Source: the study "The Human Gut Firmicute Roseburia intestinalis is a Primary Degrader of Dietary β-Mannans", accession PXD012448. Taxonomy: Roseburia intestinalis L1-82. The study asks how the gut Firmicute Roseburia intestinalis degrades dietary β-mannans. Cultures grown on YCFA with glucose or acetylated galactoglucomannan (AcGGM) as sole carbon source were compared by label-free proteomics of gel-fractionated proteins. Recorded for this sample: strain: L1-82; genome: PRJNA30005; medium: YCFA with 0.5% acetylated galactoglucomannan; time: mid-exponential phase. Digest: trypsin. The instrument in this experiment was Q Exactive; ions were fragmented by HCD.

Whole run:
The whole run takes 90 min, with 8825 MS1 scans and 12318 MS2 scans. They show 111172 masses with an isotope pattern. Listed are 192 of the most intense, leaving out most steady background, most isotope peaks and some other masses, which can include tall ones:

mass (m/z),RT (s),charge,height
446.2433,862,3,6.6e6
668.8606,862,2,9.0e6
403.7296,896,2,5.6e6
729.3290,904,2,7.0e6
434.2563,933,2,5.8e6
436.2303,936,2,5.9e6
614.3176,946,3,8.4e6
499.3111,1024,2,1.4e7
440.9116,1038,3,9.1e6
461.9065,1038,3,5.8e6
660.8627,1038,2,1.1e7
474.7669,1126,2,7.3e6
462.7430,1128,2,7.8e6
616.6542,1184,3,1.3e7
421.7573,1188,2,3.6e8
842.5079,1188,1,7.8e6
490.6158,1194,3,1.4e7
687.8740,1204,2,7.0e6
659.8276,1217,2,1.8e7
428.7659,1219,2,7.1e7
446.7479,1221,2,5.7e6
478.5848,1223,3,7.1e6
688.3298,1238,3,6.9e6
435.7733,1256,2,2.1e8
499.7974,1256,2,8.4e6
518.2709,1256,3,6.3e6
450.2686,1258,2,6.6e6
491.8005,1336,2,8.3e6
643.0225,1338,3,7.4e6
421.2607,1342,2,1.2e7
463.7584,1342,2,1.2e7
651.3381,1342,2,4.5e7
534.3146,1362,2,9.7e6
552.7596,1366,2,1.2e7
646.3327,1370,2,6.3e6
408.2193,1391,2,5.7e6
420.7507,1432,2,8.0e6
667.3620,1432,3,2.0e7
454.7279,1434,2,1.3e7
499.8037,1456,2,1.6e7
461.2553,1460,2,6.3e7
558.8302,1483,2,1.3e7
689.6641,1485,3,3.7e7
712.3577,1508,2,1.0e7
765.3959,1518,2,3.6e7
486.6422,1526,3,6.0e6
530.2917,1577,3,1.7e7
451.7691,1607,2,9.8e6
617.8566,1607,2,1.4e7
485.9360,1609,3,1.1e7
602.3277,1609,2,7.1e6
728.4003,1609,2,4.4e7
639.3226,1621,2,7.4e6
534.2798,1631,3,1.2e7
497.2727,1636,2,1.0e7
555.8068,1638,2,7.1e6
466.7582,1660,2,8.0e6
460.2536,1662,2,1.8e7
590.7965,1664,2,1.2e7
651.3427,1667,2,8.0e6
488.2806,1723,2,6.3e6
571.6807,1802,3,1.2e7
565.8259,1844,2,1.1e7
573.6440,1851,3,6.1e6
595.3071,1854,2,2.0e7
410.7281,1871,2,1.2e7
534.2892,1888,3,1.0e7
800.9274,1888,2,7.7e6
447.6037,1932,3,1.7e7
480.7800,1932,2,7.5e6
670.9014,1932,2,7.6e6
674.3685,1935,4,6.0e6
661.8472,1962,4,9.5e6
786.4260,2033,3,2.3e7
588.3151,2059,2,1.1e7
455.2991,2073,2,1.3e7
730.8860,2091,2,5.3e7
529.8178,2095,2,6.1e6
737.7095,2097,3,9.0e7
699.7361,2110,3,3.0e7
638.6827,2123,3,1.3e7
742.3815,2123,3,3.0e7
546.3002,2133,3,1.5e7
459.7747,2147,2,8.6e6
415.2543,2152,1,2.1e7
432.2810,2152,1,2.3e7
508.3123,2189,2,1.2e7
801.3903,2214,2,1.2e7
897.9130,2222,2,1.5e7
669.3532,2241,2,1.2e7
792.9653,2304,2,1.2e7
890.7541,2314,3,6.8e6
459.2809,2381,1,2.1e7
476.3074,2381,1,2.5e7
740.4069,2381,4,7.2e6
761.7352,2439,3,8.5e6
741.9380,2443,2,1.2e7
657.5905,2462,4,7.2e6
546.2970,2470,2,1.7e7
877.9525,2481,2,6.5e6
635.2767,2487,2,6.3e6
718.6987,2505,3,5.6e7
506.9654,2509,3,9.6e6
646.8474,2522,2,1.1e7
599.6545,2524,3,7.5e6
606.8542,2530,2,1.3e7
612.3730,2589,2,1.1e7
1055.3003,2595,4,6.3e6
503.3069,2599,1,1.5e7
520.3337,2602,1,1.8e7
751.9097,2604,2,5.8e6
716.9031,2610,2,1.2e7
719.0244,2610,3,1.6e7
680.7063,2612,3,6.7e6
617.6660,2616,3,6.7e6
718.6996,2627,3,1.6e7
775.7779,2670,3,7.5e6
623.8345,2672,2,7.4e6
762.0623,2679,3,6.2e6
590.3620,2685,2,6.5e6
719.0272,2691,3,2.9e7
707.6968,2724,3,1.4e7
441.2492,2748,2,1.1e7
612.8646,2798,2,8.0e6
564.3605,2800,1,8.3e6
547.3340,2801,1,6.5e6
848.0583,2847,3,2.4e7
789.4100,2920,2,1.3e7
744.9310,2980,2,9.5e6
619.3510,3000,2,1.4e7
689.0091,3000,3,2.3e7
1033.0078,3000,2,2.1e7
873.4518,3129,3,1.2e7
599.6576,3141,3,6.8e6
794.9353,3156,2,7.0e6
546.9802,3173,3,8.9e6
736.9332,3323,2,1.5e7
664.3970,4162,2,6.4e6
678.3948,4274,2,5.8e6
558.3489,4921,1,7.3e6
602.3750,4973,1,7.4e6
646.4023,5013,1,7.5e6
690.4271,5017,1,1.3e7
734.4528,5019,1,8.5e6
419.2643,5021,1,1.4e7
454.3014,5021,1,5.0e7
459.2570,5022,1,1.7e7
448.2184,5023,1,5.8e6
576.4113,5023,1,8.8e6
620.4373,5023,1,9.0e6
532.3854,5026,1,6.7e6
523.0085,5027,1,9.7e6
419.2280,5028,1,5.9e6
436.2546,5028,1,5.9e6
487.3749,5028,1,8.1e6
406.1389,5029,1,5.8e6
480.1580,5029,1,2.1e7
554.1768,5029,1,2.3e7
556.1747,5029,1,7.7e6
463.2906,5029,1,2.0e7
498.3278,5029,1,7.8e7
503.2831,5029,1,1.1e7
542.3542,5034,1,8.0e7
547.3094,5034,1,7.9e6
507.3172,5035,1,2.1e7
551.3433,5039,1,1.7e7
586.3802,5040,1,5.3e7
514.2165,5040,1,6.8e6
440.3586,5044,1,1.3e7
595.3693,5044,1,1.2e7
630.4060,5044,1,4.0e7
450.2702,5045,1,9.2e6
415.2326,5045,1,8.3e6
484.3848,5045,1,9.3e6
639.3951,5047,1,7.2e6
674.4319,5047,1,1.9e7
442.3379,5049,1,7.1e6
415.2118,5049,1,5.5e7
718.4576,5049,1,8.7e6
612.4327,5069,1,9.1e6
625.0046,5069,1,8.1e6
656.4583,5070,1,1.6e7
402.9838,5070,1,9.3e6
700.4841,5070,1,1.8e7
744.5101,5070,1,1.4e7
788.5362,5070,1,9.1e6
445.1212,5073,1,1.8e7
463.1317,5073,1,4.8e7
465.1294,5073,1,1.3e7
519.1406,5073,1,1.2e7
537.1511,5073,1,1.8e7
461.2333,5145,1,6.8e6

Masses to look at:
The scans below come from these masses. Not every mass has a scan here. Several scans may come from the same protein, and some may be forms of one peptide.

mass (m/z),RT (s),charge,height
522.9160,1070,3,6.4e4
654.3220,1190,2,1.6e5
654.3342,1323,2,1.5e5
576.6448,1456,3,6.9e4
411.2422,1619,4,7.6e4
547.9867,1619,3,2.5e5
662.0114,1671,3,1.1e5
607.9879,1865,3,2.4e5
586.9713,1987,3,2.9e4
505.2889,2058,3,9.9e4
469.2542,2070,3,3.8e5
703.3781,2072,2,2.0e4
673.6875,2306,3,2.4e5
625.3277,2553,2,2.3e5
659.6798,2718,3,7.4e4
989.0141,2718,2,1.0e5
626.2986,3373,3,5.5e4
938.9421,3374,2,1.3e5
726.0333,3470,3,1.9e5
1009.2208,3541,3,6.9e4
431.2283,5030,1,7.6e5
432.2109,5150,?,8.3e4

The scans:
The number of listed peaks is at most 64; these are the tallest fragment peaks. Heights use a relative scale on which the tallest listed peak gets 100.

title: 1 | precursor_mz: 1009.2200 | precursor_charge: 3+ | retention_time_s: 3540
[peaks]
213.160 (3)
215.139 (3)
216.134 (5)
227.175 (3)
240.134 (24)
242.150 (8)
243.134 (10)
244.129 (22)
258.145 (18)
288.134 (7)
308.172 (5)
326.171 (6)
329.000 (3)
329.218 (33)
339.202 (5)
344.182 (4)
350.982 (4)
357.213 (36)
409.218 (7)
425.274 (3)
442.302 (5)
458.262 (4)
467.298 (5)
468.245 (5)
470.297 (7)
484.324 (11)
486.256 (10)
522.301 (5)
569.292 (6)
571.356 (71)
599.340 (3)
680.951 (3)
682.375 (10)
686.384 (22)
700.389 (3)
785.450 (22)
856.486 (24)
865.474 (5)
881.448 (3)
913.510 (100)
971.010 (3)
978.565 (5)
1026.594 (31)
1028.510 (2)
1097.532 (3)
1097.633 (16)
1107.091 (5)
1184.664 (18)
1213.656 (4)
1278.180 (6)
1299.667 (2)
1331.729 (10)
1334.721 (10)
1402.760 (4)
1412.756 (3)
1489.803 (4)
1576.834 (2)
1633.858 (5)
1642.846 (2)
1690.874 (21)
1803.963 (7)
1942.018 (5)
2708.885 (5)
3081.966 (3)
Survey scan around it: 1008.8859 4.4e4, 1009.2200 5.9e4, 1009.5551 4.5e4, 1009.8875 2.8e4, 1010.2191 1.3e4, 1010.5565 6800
Peak annotations: 484.324 (y4), 571.356 (y5), 686.384 (y6), 785.450 (y7), 856.486 (y8), 913.510 (y9), 1026.594 (y10), 1097.633 (y11), 1184.664 (y12), 1331.729 (y13), 1402.760 (y14), 1489.803 (y15), 1576.834 (y16), 1633.858 (y17), 1690.874 (y18), 1803.963 (y19), 971.010 (y20^2), 1213.656 (y25^2), 1278.180 (y26^2), 1334.721 (y27^2), 1412.756 (y29^2), 258.145 (b3), 357.213 (b4), 470.297 (b5), 599.340 (b6), 700.389 (b7), 467.298 (y4-NH3), 240.134 (b3-H2O), 339.202 (b4-H2O), 682.375 (b7-H2O), 329.218 (a4), 442.302 (a5), 213.160 (VL internal), 215.139 (TI internal), 242.150 (AIG internal), 243.134 (LE internal), 244.129 (SGV internal), 308.172 (GLH internal), 326.171 (LET-H2O internal), 344.182 (LET internal), 409.218 (TGLH internal)
Ranking:
- ISGVLETITGLHIGGSSAFSAIGAVDSPVIR isolated at M+1 (very high, 99%)
From: CRISPR system Cms endoribonuclease Csm3 (csm3, C7G6C5)

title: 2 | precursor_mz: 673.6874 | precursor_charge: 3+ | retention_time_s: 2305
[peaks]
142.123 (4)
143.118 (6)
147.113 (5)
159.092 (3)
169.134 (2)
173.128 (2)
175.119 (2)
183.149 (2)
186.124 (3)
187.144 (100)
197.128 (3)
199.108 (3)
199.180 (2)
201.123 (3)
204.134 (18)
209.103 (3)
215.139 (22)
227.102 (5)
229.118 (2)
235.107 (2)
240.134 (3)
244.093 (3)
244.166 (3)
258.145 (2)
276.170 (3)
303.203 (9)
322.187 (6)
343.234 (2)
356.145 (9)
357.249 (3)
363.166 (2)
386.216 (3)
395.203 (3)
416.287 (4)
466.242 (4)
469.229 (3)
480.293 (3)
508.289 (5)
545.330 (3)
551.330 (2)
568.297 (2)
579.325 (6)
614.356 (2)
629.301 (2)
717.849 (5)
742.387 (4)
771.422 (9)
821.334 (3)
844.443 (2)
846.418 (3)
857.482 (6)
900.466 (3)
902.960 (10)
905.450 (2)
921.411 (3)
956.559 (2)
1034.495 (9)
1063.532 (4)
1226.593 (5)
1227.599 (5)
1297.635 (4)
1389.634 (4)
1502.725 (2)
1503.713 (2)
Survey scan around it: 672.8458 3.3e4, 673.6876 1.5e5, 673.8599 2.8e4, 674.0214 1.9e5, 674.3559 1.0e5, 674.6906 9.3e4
Peak annotations: 147.113 (y1), 204.134 (y2), 303.203 (y3), 416.287 (y4), 545.330 (y5), 771.422 (y7), 386.216 (y7^2), 900.466 (y8), 1063.532 (y9), 1226.593 (y10), 1297.635 (y11), 717.849 (y12^2), 846.418 (y15^2), 902.960 (y16^2), 215.139 (b2), 186.124 (y2-H2O), 197.128 (b2-H2O), 187.144 (a2), 173.128 (LS-CO internal), 199.108 (EP-CO internal), 201.123 (LS internal), 209.103 (HA internal), 227.102 (EP internal), 235.107 (AY internal), 240.134 (LSG-H2O internal), 258.145 (LSG internal), 322.187 (IHA internal), 356.145 (EPE internal), 395.203 (SGIH internal), 469.229 (PEEL internal), 568.297 (PEELV internal), 1227.599 (y10 isotope)
Ranking:
- TILSGIHAYYEPEELVGK (high, 90%)
- TILSGIHSFYEPEELVGK (very low, 10%)
Another sequence also explains some of the peaks.
From: Lysine--tRNA ligase (lysS, C7G5P4)

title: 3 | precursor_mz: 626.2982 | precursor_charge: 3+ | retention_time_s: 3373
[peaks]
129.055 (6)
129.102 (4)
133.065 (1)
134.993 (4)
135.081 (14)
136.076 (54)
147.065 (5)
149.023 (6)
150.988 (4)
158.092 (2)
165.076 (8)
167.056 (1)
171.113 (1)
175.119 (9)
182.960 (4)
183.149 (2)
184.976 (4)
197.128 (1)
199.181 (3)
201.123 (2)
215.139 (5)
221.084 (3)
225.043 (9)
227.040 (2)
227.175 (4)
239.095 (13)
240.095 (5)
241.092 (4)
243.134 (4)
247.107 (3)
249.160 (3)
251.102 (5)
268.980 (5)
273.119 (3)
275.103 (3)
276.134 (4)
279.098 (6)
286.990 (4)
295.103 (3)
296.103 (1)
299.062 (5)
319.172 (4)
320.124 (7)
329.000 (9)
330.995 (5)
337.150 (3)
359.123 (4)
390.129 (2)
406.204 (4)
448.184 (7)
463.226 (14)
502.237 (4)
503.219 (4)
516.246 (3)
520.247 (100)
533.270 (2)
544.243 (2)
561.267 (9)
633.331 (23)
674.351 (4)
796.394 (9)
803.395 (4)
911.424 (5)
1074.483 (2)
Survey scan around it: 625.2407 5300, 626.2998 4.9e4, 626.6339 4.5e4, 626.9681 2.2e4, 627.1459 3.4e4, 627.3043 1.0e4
Peak annotations: 175.119 (y1), 319.172 (y3), 406.204 (y4), 463.226 (y5), 520.247 (y6), 633.331 (y7), 796.394 (y8), 911.424 (y9), 1074.483 (y10), 320.124 (b3), 448.184 (b4), 561.267 (b5), 674.351 (b6), 803.395 (b7), 158.092 (y1-NH3), 502.237 (y6-H2O), 503.219 (y6-NH3), 544.243 (b5-NH3), 533.270 (a5), 171.113 (LG internal), 199.181 (LL-CO internal), 215.139 (LE-CO internal), 227.175 (LL internal), 243.134 (LE internal), 251.102 (YD-CO internal), 276.134 (FQ internal), 279.098 (YD internal), 136.076 (imm Y)
Ranking:
- DGFQLLEYDYLGGSGSR (very high, 99%)
From: CRISPR system Cms endoribonuclease Csm3 (csm3, C7G6C5)

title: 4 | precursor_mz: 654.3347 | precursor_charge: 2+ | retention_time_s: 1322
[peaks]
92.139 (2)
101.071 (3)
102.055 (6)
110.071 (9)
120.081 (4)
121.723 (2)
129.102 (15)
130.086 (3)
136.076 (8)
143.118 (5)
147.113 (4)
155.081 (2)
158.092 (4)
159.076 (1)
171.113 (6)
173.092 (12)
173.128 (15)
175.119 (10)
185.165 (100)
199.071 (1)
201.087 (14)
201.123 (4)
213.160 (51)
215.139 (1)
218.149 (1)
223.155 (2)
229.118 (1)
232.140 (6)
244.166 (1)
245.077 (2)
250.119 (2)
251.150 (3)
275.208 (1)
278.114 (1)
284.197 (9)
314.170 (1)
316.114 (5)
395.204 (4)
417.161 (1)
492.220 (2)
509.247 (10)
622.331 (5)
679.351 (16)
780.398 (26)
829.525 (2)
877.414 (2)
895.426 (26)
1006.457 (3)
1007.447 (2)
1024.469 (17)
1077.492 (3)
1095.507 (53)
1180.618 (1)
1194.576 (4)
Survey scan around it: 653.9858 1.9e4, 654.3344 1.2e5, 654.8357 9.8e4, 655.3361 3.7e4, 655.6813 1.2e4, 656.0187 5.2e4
Peak annotations: 175.119 (y1), 232.140 (y2), 395.204 (y3), 509.247 (y4), 622.331 (y5), 679.351 (y6), 780.398 (y7), 895.426 (y8), 1024.469 (y9), 1095.507 (y10), 1194.576 (y11), 213.160 (b2), 284.197 (b3), 158.092 (y1-NH3), 492.220 (y4-NH3), 877.414 (y8-H2O), 1006.457 (y9-H2O), 1007.447 (y9-NH3), 1077.492 (y10-H2O), 185.165 (a2), 143.118 (VA-CO internal), 159.076 (TG internal), 171.113 (VA internal), 173.092 (AE-CO internal), 201.087 (AE internal), 245.077 (ED internal), 250.119 (NY-CO internal), 278.114 (NY internal), 316.114 (AED internal), 417.161 (AEDT internal), 102.055 (imm E), 136.076 (imm Y)
Ranking:
- LVAEDTGLNYGR (very high, 99%)
From: Probable chemoreceptor glutamine deamidase CheD (cheD, C7GBT1)

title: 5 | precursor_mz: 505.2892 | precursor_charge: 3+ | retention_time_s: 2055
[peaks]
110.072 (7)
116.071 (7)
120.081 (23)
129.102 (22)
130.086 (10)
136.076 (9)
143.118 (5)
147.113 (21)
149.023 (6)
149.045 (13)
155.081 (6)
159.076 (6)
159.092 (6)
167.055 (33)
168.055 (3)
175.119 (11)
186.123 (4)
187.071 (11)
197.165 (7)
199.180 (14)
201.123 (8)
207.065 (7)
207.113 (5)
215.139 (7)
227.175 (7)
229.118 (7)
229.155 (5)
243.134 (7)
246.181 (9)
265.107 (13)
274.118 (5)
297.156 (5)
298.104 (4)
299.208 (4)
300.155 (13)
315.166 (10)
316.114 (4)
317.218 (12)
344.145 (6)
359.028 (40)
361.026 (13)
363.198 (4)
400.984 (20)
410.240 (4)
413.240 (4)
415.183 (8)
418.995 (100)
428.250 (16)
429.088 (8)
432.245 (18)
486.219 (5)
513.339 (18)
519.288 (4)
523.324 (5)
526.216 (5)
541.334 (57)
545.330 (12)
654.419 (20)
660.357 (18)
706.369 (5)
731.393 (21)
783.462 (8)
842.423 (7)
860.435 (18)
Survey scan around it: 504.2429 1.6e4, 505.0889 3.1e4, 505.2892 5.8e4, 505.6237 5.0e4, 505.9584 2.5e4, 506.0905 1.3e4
Peak annotations: 147.113 (y1), 246.181 (y2), 317.218 (y3), 432.245 (y4), 545.330 (y5), 660.357 (y6), 731.393 (y7), 860.435 (y8), 186.123 (b2), 315.166 (b3), 428.250 (b4), 541.334 (b5), 654.419 (b6), 783.462 (b7), 129.102 (y1-H2O), 130.086 (y1-NH3), 229.155 (y2-NH3), 299.208 (y3-H2O), 842.423 (y8-H2O), 297.156 (b3-H2O), 410.240 (b4-H2O), 523.324 (b5-H2O), 513.339 (a5), 298.104 (EAD-H2O internal), 300.155 (GEL internal), 316.114 (EAD internal), 344.145 (DLD internal), 413.240 (GELL internal), 415.183 (ADLD internal)
Ranking:
- KGELLIEADLDAVK (very high, 99%)
From: PTS system, glucose subfamily, IIA component (ptbA, C7GD79)

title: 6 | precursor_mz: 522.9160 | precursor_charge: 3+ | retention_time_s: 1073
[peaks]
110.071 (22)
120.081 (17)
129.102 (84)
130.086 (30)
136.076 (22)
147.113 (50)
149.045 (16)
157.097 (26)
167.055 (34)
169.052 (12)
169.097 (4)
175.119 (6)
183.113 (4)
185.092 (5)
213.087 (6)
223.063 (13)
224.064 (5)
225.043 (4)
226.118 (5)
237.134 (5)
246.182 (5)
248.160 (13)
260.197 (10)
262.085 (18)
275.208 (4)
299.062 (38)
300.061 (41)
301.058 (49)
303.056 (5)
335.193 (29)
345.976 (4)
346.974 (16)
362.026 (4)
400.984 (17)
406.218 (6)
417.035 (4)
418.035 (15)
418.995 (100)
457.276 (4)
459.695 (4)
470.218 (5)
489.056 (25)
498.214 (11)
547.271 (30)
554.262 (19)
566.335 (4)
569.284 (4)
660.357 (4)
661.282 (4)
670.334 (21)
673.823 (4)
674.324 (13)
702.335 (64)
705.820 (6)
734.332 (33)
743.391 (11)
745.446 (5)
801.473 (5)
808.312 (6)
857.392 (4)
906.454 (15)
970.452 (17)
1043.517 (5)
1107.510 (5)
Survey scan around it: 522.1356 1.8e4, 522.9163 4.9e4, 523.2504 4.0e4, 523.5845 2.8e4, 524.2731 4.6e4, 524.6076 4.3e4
Peak annotations: 147.113 (y1), 248.160 (y2), 335.193 (y3), 547.271 (y5), 660.357 (y6), 970.452 (y8), 1107.510 (y9), 554.262 (y9^2), 705.820 (y12^2), 734.332 (y13^2), 157.097 (b2), 130.086 (y1-NH3), 743.391 (y7-CH4SO), 906.454 (y8-CH4SO), 1043.517 (y9-CH4SO), 673.823 (y12-CH4SO^2), 702.335 (y13-CH4SO^2), 129.102 (a2), 262.085 (GGM[Oxidation] internal), 110.071 (imm H), 136.076 (imm Y)
Ranking:
- VGGM[Oxidation]VHYM[Oxidation]LPDSTK (very high, 99%)
From: Probable chemoreceptor glutamine deamidase CheD (cheD, C7GBT1)

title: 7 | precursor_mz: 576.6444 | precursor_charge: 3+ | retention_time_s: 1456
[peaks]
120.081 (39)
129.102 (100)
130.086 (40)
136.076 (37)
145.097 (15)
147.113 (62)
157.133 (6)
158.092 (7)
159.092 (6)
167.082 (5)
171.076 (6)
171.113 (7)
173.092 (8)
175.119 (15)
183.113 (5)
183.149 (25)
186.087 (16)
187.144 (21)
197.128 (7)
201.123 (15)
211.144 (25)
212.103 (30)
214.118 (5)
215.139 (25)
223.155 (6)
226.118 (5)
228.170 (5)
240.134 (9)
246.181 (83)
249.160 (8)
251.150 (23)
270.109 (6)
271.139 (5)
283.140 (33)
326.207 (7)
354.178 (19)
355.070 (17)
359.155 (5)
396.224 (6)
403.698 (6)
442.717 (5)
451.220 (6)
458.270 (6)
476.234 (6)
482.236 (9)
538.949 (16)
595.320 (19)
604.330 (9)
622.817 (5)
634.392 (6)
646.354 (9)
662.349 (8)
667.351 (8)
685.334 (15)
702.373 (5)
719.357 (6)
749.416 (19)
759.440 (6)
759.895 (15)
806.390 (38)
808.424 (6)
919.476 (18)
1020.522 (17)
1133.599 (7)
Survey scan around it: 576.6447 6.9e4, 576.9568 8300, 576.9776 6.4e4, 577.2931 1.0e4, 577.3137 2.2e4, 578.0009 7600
Peak annotations: 147.113 (y1), 246.181 (y2), 476.234 (y4), 604.330 (y5), 719.357 (y6), 806.390 (y7), 403.698 (y7^2), 919.476 (y8), 1020.522 (y9), 1133.599 (y10), 702.373 (y13^2), 538.949 (y15^3), 211.144 (b2), 396.224 (b4), 595.320 (b6), 129.102 (y1-H2O), 130.086 (y1-NH3), 228.170 (y2-H2O), 622.817 (y11-NH3^2), 183.149 (a2), 271.139 (AAQ internal), 283.140 (PNA internal), 354.178 (PNAA internal), 359.155 (DKD internal), 482.236 (PNAAQ internal)
Ranking:
- LPNAAQLTLSDKDDVK (very high, 99%)
From: Basal-body rod modification protein FlgD (flgD, C7GBV5)

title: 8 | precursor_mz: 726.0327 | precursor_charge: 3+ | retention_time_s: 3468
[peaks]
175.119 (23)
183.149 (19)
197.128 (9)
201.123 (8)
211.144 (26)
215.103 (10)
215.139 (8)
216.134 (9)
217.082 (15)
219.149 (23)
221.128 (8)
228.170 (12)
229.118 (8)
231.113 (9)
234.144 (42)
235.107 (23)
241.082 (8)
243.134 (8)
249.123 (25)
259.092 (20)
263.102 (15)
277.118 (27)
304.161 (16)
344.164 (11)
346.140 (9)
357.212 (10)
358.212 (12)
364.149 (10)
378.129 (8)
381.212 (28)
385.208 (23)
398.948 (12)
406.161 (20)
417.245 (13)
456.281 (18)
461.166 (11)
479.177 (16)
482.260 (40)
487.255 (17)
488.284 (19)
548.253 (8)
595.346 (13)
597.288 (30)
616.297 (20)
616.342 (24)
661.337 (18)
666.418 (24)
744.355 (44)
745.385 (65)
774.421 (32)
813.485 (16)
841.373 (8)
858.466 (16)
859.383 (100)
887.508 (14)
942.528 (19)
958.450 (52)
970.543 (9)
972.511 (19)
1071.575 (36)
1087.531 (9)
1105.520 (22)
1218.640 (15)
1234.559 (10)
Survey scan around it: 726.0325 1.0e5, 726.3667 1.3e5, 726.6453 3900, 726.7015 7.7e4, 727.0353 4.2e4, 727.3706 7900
Peak annotations: 234.144 (y2), 381.212 (y3), 482.260 (y4), 597.288 (y5), 744.355 (y6), 859.383 (y7), 958.450 (y8), 1105.520 (y9), 1234.559 (y10), 228.170 (b2), 456.281 (b4), 666.418 (b6), 813.485 (b7), 942.528 (b8), 1071.575 (b9), 1218.640 (b10), 216.134 (y2-H2O), 841.373 (y7-H2O), 211.144 (b2-NH3), 201.123 (VE-CO internal), 215.103 (VD internal), 217.082 (DT internal), 221.128 (TF-CO internal), 229.118 (VE internal), 231.113 (TF-H2O internal), 235.107 (FS internal), 241.082 (EE-H2O internal), 249.123 (TF internal), 259.092 (EE internal), 263.102 (DF internal), 277.118 (FE internal), 346.140 (FDT-H2O internal), 357.212 (KVE internal), 358.212 (PLF internal), 364.149 (FDT internal), 378.129 (DFD internal), 406.161 (FEE internal), 479.177 (DFDT internal), 487.255 (EPLF internal), 616.297 (PLFEE internal)
Ranking:
- VKVEPLFEEFVDFDTFSK (very high, 99%)
From: Lysine--tRNA ligase (lysS, C7G5P4)
Likely co-fragmented peptide: IPVM[Oxidation]FGILTTDNIEQAIER [z=3] - 175.119 (y1), 304.161 (y2), 417.245 (y3), 488.284 (y4), 616.342 (y5), 661.337 (b6), 745.385 (y6), 774.421 (b7), 858.466 (y7), 887.508 (b8), 972.511 (y8), 1087.531 (y9)

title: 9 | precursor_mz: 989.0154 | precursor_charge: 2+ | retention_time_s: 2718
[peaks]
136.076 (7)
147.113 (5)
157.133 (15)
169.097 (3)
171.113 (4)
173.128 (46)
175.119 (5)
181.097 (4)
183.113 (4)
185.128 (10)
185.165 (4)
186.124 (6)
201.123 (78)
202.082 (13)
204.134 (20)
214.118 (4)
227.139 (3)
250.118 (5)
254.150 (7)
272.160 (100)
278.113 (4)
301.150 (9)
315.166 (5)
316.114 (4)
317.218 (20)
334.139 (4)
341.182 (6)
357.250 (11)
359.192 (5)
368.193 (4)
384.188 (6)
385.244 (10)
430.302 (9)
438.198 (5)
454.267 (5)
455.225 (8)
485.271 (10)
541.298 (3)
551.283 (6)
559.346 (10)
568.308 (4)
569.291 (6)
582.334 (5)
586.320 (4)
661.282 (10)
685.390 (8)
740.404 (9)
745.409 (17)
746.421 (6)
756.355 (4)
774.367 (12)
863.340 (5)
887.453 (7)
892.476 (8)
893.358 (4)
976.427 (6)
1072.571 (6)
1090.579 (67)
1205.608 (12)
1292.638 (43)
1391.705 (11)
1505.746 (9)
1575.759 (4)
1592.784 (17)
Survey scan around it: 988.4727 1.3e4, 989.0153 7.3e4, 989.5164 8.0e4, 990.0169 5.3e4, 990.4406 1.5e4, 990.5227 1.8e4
Peak annotations: 147.113 (y1), 204.134 (y2), 317.218 (y3), 430.302 (y4), 559.346 (y5), 745.409 (y7), 892.476 (y8), 1090.579 (y10), 1205.608 (y11), 1292.638 (y12), 1391.705 (y13), 1505.746 (y14), 1592.784 (y15), 201.123 (b2), 272.160 (b3), 385.244 (b4), 586.320 (b6), 685.390 (b7), 887.453 (b9), 186.124 (y2-H2O), 1072.571 (y10-H2O), 1575.759 (y15-NH3), 183.113 (b2-H2O), 254.150 (b3-H2O), 454.267 (b5-H2O), 568.308 (b6-H2O), 569.291 (b6-NH3), 173.128 (a2), 357.250 (a4), 157.133 (AI-CO internal), 171.113 (VA internal), 185.128 (AI internal), 202.082 (SN internal), 214.118 (NV internal), 301.150 (SNV internal), 315.166 (ISN internal), 316.114 (GEE internal), 334.139 (FGE internal), 661.282 (PTFGEE internal)
Ranking:
- TVAISNVSDPTFGEEILGK (very high, 99%)
From: PTS system, glucose subfamily, IIA component (ptbA, C7GD79)

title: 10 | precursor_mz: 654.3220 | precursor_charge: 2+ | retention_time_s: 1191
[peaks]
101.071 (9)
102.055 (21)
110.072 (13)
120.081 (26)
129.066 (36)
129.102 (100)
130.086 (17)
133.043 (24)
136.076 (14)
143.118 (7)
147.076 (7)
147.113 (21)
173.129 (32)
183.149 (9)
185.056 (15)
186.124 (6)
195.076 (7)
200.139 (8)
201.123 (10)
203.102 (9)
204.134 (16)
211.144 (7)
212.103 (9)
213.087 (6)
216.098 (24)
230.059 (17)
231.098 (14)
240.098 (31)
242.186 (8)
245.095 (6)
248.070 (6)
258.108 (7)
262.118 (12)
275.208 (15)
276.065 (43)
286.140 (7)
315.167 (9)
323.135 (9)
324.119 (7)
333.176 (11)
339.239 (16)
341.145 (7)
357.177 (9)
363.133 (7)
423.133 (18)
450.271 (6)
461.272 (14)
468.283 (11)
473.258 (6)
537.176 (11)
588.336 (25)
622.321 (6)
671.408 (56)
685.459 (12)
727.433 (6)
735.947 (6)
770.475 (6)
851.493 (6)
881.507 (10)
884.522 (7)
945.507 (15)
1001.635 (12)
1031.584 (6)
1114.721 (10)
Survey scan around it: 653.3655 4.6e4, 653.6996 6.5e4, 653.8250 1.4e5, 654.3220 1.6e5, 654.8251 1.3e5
Peak annotations: 147.113 (y1), 588.336 (y6), 945.507 (y9), 473.258 (y9^2), 216.098 (b2), 363.133 (b3), 129.102 (y1-H2O), 130.086 (y1-NH3), 242.186 (y2-H2O), 881.507 (y9-CH4SO), 622.321 (precursor-CH4SO^2)
Ranking:
- TNM[Oxidation]PM[Oxidation]IPGSSLK (low, 60%)
From: CRISPR system Cms endoribonuclease Csm3 (csm3, C7G6C5), if the peptide is right

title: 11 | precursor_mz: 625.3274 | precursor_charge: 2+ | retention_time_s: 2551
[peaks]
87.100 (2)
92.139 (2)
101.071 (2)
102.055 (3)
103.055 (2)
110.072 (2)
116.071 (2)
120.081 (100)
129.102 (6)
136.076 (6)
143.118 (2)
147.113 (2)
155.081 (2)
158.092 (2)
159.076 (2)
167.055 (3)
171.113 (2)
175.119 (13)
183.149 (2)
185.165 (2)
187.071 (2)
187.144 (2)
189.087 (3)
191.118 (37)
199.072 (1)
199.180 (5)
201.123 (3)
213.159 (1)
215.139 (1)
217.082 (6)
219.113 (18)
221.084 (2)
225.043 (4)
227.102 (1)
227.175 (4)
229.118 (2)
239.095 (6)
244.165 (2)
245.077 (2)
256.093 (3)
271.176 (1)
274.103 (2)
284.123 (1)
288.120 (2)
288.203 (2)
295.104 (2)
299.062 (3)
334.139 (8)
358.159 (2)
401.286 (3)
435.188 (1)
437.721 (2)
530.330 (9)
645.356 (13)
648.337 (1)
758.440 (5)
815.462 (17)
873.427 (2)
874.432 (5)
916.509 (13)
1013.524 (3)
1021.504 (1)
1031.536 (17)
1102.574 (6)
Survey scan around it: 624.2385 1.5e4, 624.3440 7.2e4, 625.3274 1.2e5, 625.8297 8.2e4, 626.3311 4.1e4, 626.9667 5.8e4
Peak annotations: 175.119 (y1), 288.203 (y2), 401.286 (y3), 530.330 (y4), 645.356 (y5), 758.440 (y6), 815.462 (y7), 916.509 (y8), 1031.536 (y9), 1102.574 (y10), 219.113 (b2), 334.139 (b3), 435.188 (b4), 158.092 (y1-NH3), 271.176 (y2-NH3), 1013.524 (y9-H2O), 191.118 (a2), 143.118 (GI-CO internal), 159.076 (TG internal), 171.113 (GI internal), 187.071 (AD internal), 189.087 (DT-CO internal), 199.072 (DT-H2O internal), 199.180 (LL-CO internal), 201.123 (ID-CO internal), 217.082 (DT internal), 227.175 (LL internal), 229.118 (ID internal), 245.077 (DE internal), 256.093 (DTG-H2O internal), 274.103 (DTG internal), 288.120 (ADT internal), 358.159 (IDE internal), 102.055 (imm E), 120.081 (imm F)
Ranking:
- FADTGIDELLR (very high, 99%)
From: Probable chemoreceptor glutamine deamidase CheD (cheD, C7GBT1)

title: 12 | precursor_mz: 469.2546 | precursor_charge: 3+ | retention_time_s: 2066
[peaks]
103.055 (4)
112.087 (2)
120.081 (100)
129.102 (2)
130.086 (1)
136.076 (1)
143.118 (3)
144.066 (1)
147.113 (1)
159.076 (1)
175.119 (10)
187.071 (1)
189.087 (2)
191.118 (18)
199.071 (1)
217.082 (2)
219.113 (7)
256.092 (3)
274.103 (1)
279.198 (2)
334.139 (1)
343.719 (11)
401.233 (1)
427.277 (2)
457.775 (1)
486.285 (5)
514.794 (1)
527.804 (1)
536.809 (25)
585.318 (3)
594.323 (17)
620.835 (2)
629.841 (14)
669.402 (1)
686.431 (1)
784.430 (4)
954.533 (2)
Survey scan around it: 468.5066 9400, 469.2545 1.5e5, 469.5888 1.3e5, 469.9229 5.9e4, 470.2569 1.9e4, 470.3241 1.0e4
Against scan 11, this peptide measures about 156.10 Da heavier. Shared peaks include scan 11's b2, b3 and y1. Shifted by that mass: that scan's y4 to 686.431 (y5 here).
Peak annotations: 175.119 (y1), 279.198 (y4^2), 686.431 (y5), 343.719 (y5^2), 401.233 (y6^2), 457.775 (y7^2), 486.285 (y8^2), 536.809 (y9^2), 594.323 (y10^2), 629.841 (y11^2), 219.113 (b2), 334.139 (b3), 427.277 (y3-NH3), 669.402 (y5-NH3), 784.430 (y6-NH3), 954.533 (y8-NH3), 527.804 (y9-H2O^2), 585.318 (y10-H2O^2), 620.835 (y11-H2O^2), 191.118 (a2), 159.076 (TG internal), 187.071 (AD internal), 189.087 (DT-CO internal), 199.071 (DT-H2O internal), 217.082 (DT internal), 256.092 (DTG-H2O internal), 274.103 (DTG internal), 112.087 (imm R-NH3), 120.081 (imm F)
Ranking:
- FADTGIDELLRR (very high, 99%)
From: Probable chemoreceptor glutamine deamidase CheD (cheD, C7GBT1)

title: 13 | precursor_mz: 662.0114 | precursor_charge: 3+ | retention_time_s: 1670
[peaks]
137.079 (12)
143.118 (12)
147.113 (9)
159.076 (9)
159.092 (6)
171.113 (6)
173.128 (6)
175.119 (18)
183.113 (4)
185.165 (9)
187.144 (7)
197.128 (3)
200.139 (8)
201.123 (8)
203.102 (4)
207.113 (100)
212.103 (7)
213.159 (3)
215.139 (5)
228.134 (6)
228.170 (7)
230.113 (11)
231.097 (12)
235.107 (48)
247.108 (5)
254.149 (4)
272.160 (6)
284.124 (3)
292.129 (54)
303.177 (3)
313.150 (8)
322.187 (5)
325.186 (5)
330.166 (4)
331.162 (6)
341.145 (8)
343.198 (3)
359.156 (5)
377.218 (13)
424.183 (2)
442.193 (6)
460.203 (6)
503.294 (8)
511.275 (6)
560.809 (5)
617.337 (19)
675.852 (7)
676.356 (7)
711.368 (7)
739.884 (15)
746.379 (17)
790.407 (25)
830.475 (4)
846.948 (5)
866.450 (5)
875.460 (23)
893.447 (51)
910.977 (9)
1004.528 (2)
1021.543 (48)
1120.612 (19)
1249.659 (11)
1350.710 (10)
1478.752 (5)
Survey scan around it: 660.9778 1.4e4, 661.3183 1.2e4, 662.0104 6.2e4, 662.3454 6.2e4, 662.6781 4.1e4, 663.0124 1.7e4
Peak annotations: 175.119 (y1), 303.177 (y2), 503.294 (y4), 617.337 (y5), 746.379 (y6), 893.447 (y7), 1021.543 (y8), 511.275 (y8^2), 1120.612 (y9), 560.809 (y9^2), 1249.659 (y10), 1350.710 (y11), 675.852 (y11^2), 711.368 (y12^2), 1478.752 (y13), 739.884 (y13^2), 790.407 (y14^2), 846.948 (y15^2), 875.460 (y16^2), 910.977 (y17^2), 235.107 (b2), 292.129 (b3), 866.450 (y16-H2O^2), 207.113 (a2), 143.118 (GL-CO internal), 159.076 (TG internal), 171.113 (GL internal), 173.128 (SI-CO internal), 183.113 (SI-H2O internal), 187.144 (LT-CO internal), 197.128 (LT-H2O internal), 201.123 (SI internal), 203.102 (TE-CO internal), 212.103 (TGA-H2O internal), 215.139 (LT internal), 228.170 (VK internal), 230.113 (TGA internal), 231.097 (TE internal), 254.149 (GLT-H2O internal), 272.160 (GLT internal), 330.166 (TEV internal), 331.162 (TGAT internal), 343.198 (AGLT internal), 359.156 (GATE internal), 676.356 (y11^2 isotope)
Ranking:
- YAGLTGATEVKFENSIQR (very high, 99%)
From: CRISPR system Cms endoribonuclease Csm3 (csm3, C7G6C5)

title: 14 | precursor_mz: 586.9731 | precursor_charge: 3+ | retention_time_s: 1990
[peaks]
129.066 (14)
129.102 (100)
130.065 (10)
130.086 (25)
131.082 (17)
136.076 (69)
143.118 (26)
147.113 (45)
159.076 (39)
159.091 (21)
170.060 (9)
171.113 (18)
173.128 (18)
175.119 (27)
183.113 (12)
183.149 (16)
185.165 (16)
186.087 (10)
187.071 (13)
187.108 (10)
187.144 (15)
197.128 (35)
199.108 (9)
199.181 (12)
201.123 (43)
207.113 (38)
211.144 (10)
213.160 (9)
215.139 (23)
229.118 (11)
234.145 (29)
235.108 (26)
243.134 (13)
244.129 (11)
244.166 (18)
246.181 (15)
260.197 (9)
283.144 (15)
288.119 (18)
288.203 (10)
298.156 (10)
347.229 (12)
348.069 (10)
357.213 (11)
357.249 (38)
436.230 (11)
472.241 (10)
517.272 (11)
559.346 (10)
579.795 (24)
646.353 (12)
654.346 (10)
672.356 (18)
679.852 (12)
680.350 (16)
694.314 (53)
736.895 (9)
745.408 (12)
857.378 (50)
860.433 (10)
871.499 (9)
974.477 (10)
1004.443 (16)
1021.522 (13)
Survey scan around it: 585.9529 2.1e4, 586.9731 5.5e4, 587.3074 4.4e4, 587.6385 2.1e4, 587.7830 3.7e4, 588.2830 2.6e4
Peak annotations: 147.113 (y1), 234.145 (y2), 347.229 (y3), 1021.522 (y9), 579.795 (y10^2), 679.852 (y12^2), 159.076 (b2), 288.119 (b3), 129.102 (y1-H2O), 130.086 (y1-NH3), 131.082 (a2), 680.350 (y12^2 isotope)
Ranking:
- TGEISIHAEEMTLLSK (very high, 98%)
From: Lysine--tRNA ligase (lysS, C7G5P4)
Likely co-fragmented peptide: KDLDSIINDGEAIEVK [z=3] - 244.129 (b2), 246.181 (y2), 357.213 (b3), 472.241 (b4), 559.346 (y5), 672.356 (b6), 745.408 (y7), 860.433 (y8), 974.477 (y9)

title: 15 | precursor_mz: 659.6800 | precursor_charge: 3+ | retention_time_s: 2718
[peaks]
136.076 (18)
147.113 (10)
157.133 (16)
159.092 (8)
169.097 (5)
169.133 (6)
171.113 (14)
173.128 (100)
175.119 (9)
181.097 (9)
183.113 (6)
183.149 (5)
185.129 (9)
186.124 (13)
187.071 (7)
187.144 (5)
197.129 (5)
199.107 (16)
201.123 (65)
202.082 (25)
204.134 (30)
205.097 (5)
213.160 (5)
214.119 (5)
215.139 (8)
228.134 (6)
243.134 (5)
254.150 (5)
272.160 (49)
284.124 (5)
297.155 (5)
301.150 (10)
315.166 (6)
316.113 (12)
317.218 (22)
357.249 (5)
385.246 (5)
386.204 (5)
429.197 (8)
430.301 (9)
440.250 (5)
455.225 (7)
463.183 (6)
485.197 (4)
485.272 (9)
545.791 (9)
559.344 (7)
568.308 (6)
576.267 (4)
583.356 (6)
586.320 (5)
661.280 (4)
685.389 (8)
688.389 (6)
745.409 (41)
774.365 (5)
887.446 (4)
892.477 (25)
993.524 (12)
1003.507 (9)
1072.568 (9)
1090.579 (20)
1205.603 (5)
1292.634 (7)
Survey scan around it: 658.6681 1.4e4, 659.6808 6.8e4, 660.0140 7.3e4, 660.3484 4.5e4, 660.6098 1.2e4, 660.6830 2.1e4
The same neutral mass as scan 9, in a different charge state and at about the same time. Recurring here: that scan's y3, y4, y5, y7, y8, y10, y11 and y12.
Peak annotations: 147.113 (y1), 204.134 (y2), 317.218 (y3), 430.301 (y4), 559.344 (y5), 688.389 (y6), 745.409 (y7), 892.477 (y8), 993.524 (y9), 1090.579 (y10), 545.791 (y10^2), 1205.603 (y11), 1292.634 (y12), 201.123 (b2), 272.160 (b3), 385.246 (b4), 586.320 (b6), 685.389 (b7), 887.446 (b9), 186.124 (y2-H2O), 1072.568 (y10-H2O), 183.113 (b2-H2O), 254.150 (b3-H2O), 568.308 (b6-H2O), 173.128 (a2), 357.249 (a4), 157.133 (AI-CO internal), 171.113 (VA internal), 181.097 (PT-H2O internal), 185.129 (AI internal), 187.071 (GE internal), 199.107 (PT internal), 202.082 (SN internal), 205.097 (FG internal), 214.119 (NV internal), 215.139 (EI-CO internal), 243.134 (EI internal), 297.155 (ISN-H2O internal), 301.150 (SNV internal), 315.166 (ISN internal), 316.113 (GEE internal), 386.204 (AISN internal), 429.197 (GEEI internal), 463.183 (FGEE internal), 661.280 (PTFGEE internal)
Ranking:
- TVAISNVSDPTFGEEILGK (very high, 99%)
From: PTS system, glucose subfamily, IIA component (ptbA, C7GD79)

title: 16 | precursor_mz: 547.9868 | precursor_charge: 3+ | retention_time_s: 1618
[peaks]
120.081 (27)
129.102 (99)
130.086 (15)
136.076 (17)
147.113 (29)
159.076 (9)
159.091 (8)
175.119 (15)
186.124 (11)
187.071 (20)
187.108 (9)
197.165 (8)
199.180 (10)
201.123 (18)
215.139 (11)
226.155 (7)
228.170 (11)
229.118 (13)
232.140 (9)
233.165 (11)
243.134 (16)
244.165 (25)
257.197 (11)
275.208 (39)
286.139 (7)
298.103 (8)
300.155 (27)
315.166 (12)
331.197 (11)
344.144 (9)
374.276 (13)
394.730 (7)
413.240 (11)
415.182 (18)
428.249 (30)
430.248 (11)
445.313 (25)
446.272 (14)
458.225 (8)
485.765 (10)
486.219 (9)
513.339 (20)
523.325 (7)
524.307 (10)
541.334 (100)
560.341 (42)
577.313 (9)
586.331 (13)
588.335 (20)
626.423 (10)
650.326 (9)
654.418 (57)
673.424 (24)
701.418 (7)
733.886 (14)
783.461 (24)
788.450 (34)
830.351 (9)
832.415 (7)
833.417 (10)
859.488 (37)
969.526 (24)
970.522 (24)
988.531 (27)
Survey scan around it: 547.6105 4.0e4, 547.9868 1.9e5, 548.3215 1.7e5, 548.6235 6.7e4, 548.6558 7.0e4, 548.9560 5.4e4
Relative to scan 5, this peptide measures about 128.09 Da heavier. Shared peaks include that scan's b2, b3, b4, b5, b6, b7 and y1. Moved by the same mass: that scan's y2 to 374.276 (y3 here), y3 to 445.313 (y4 here), y4 to 560.341 (y5 here), y5 to 673.424 (y6 here), y6 to 788.450 (y7 here).
Peak annotations: 147.113 (y1), 275.208 (y2), 374.276 (y3), 445.313 (y4), 560.341 (y5), 673.424 (y6), 788.450 (y7), 394.730 (y7^2), 859.488 (y8), 430.248 (y8^2), 988.531 (y9), 186.124 (b2), 315.166 (b3), 428.249 (b4), 541.334 (b5), 654.418 (b6), 783.461 (b7), 969.526 (b9), 129.102 (y1-H2O), 130.086 (y1-NH3), 257.197 (y2-H2O), 970.522 (y9-H2O), 485.765 (y9-H2O^2), 523.325 (b5-H2O), 524.307 (b5-NH3), 513.339 (a5), 626.423 (a6), 159.076 (GE-CO internal), 187.071 (GE internal), 201.123 (DL-CO internal), 215.139 (EL-CO internal), 228.170 (VK internal), 229.118 (DL internal), 243.134 (EL internal), 286.139 (DAV internal), 300.155 (GEL internal), 344.144 (DLD internal), 413.240 (GELL internal), 415.182 (ADLD internal)
Ranking:
- KGELLIEADLDAVKK (very high, 99%)
From: PTS system, glucose subfamily, IIA component (ptbA, C7GD79)

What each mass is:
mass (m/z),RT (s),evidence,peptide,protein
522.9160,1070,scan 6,VGGM[Oxidation]VHYM[Oxidation]LPDSTK,cheD
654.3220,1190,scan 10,TNM[Oxidation]PM[Oxidation]IPGSSLK (uncertain),"csm3, if the peptide is right"
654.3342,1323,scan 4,LVAEDTGLNYGR,cheD
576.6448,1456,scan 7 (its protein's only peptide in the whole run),LPNAAQLTLSDKDDVK,flgD (rests on one peptide)
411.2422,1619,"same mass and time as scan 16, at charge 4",KGELLIEADLDAVKK,ptbA
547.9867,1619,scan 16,KGELLIEADLDAVKK,ptbA
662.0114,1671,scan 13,YAGLTGATEVKFENSIQR,csm3
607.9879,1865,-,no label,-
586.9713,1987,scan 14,TGEISIHAEEMTLLSK,lysS
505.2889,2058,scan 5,KGELLIEADLDAVK,ptbA
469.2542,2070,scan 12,FADTGIDELLRR,cheD
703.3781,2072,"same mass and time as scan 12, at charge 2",FADTGIDELLRR,cheD
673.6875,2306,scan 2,TILSGIHAYYEPEELVGK,lysS
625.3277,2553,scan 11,FADTGIDELLR,cheD
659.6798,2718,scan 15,TVAISNVSDPTFGEEILGK,ptbA
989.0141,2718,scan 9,TVAISNVSDPTFGEEILGK,ptbA
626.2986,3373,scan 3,DGFQLLEYDYLGGSGSR,csm3
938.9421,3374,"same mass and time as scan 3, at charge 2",DGFQLLEYDYLGGSGSR,csm3
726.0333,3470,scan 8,VKVEPLFEEFVDFDTFSK,lysS
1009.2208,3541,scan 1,ISGVLETITGLHIGGSSAFSAIGAVDSPVIR isolated at M+1,csm3
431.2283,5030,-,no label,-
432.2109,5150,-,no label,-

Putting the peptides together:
- Scans 1, 3 and 13: 3 peptides of CRISPR system Cms endoribonuclease Csm3 (csm3, C7G6C5). These scans cover residues 7-37, 110-127 and 169-185 of its 220 residues. Scan 10 may belong here too.
- Scans 2, 8 and 14: 3 peptides of Lysine--tRNA ligase (lysS, C7G5P4). These scans cover residues 123-138, 526-543 and 577-594 of its 645 residues.
- Scans 4, 6, 11 and 12: 4 peptides of Probable chemoreceptor glutamine deamidase CheD (cheD, C7GBT1). These scans cover residues 41-54, 64-75 and 127-138 of its 161 residues.
- Scans 5, 9, 15 and 16: 3 peptides of PTS system, glucose subfamily, IIA component (ptbA, C7GD79). These scans cover residues 39-57 and 124-138 of its 177 residues.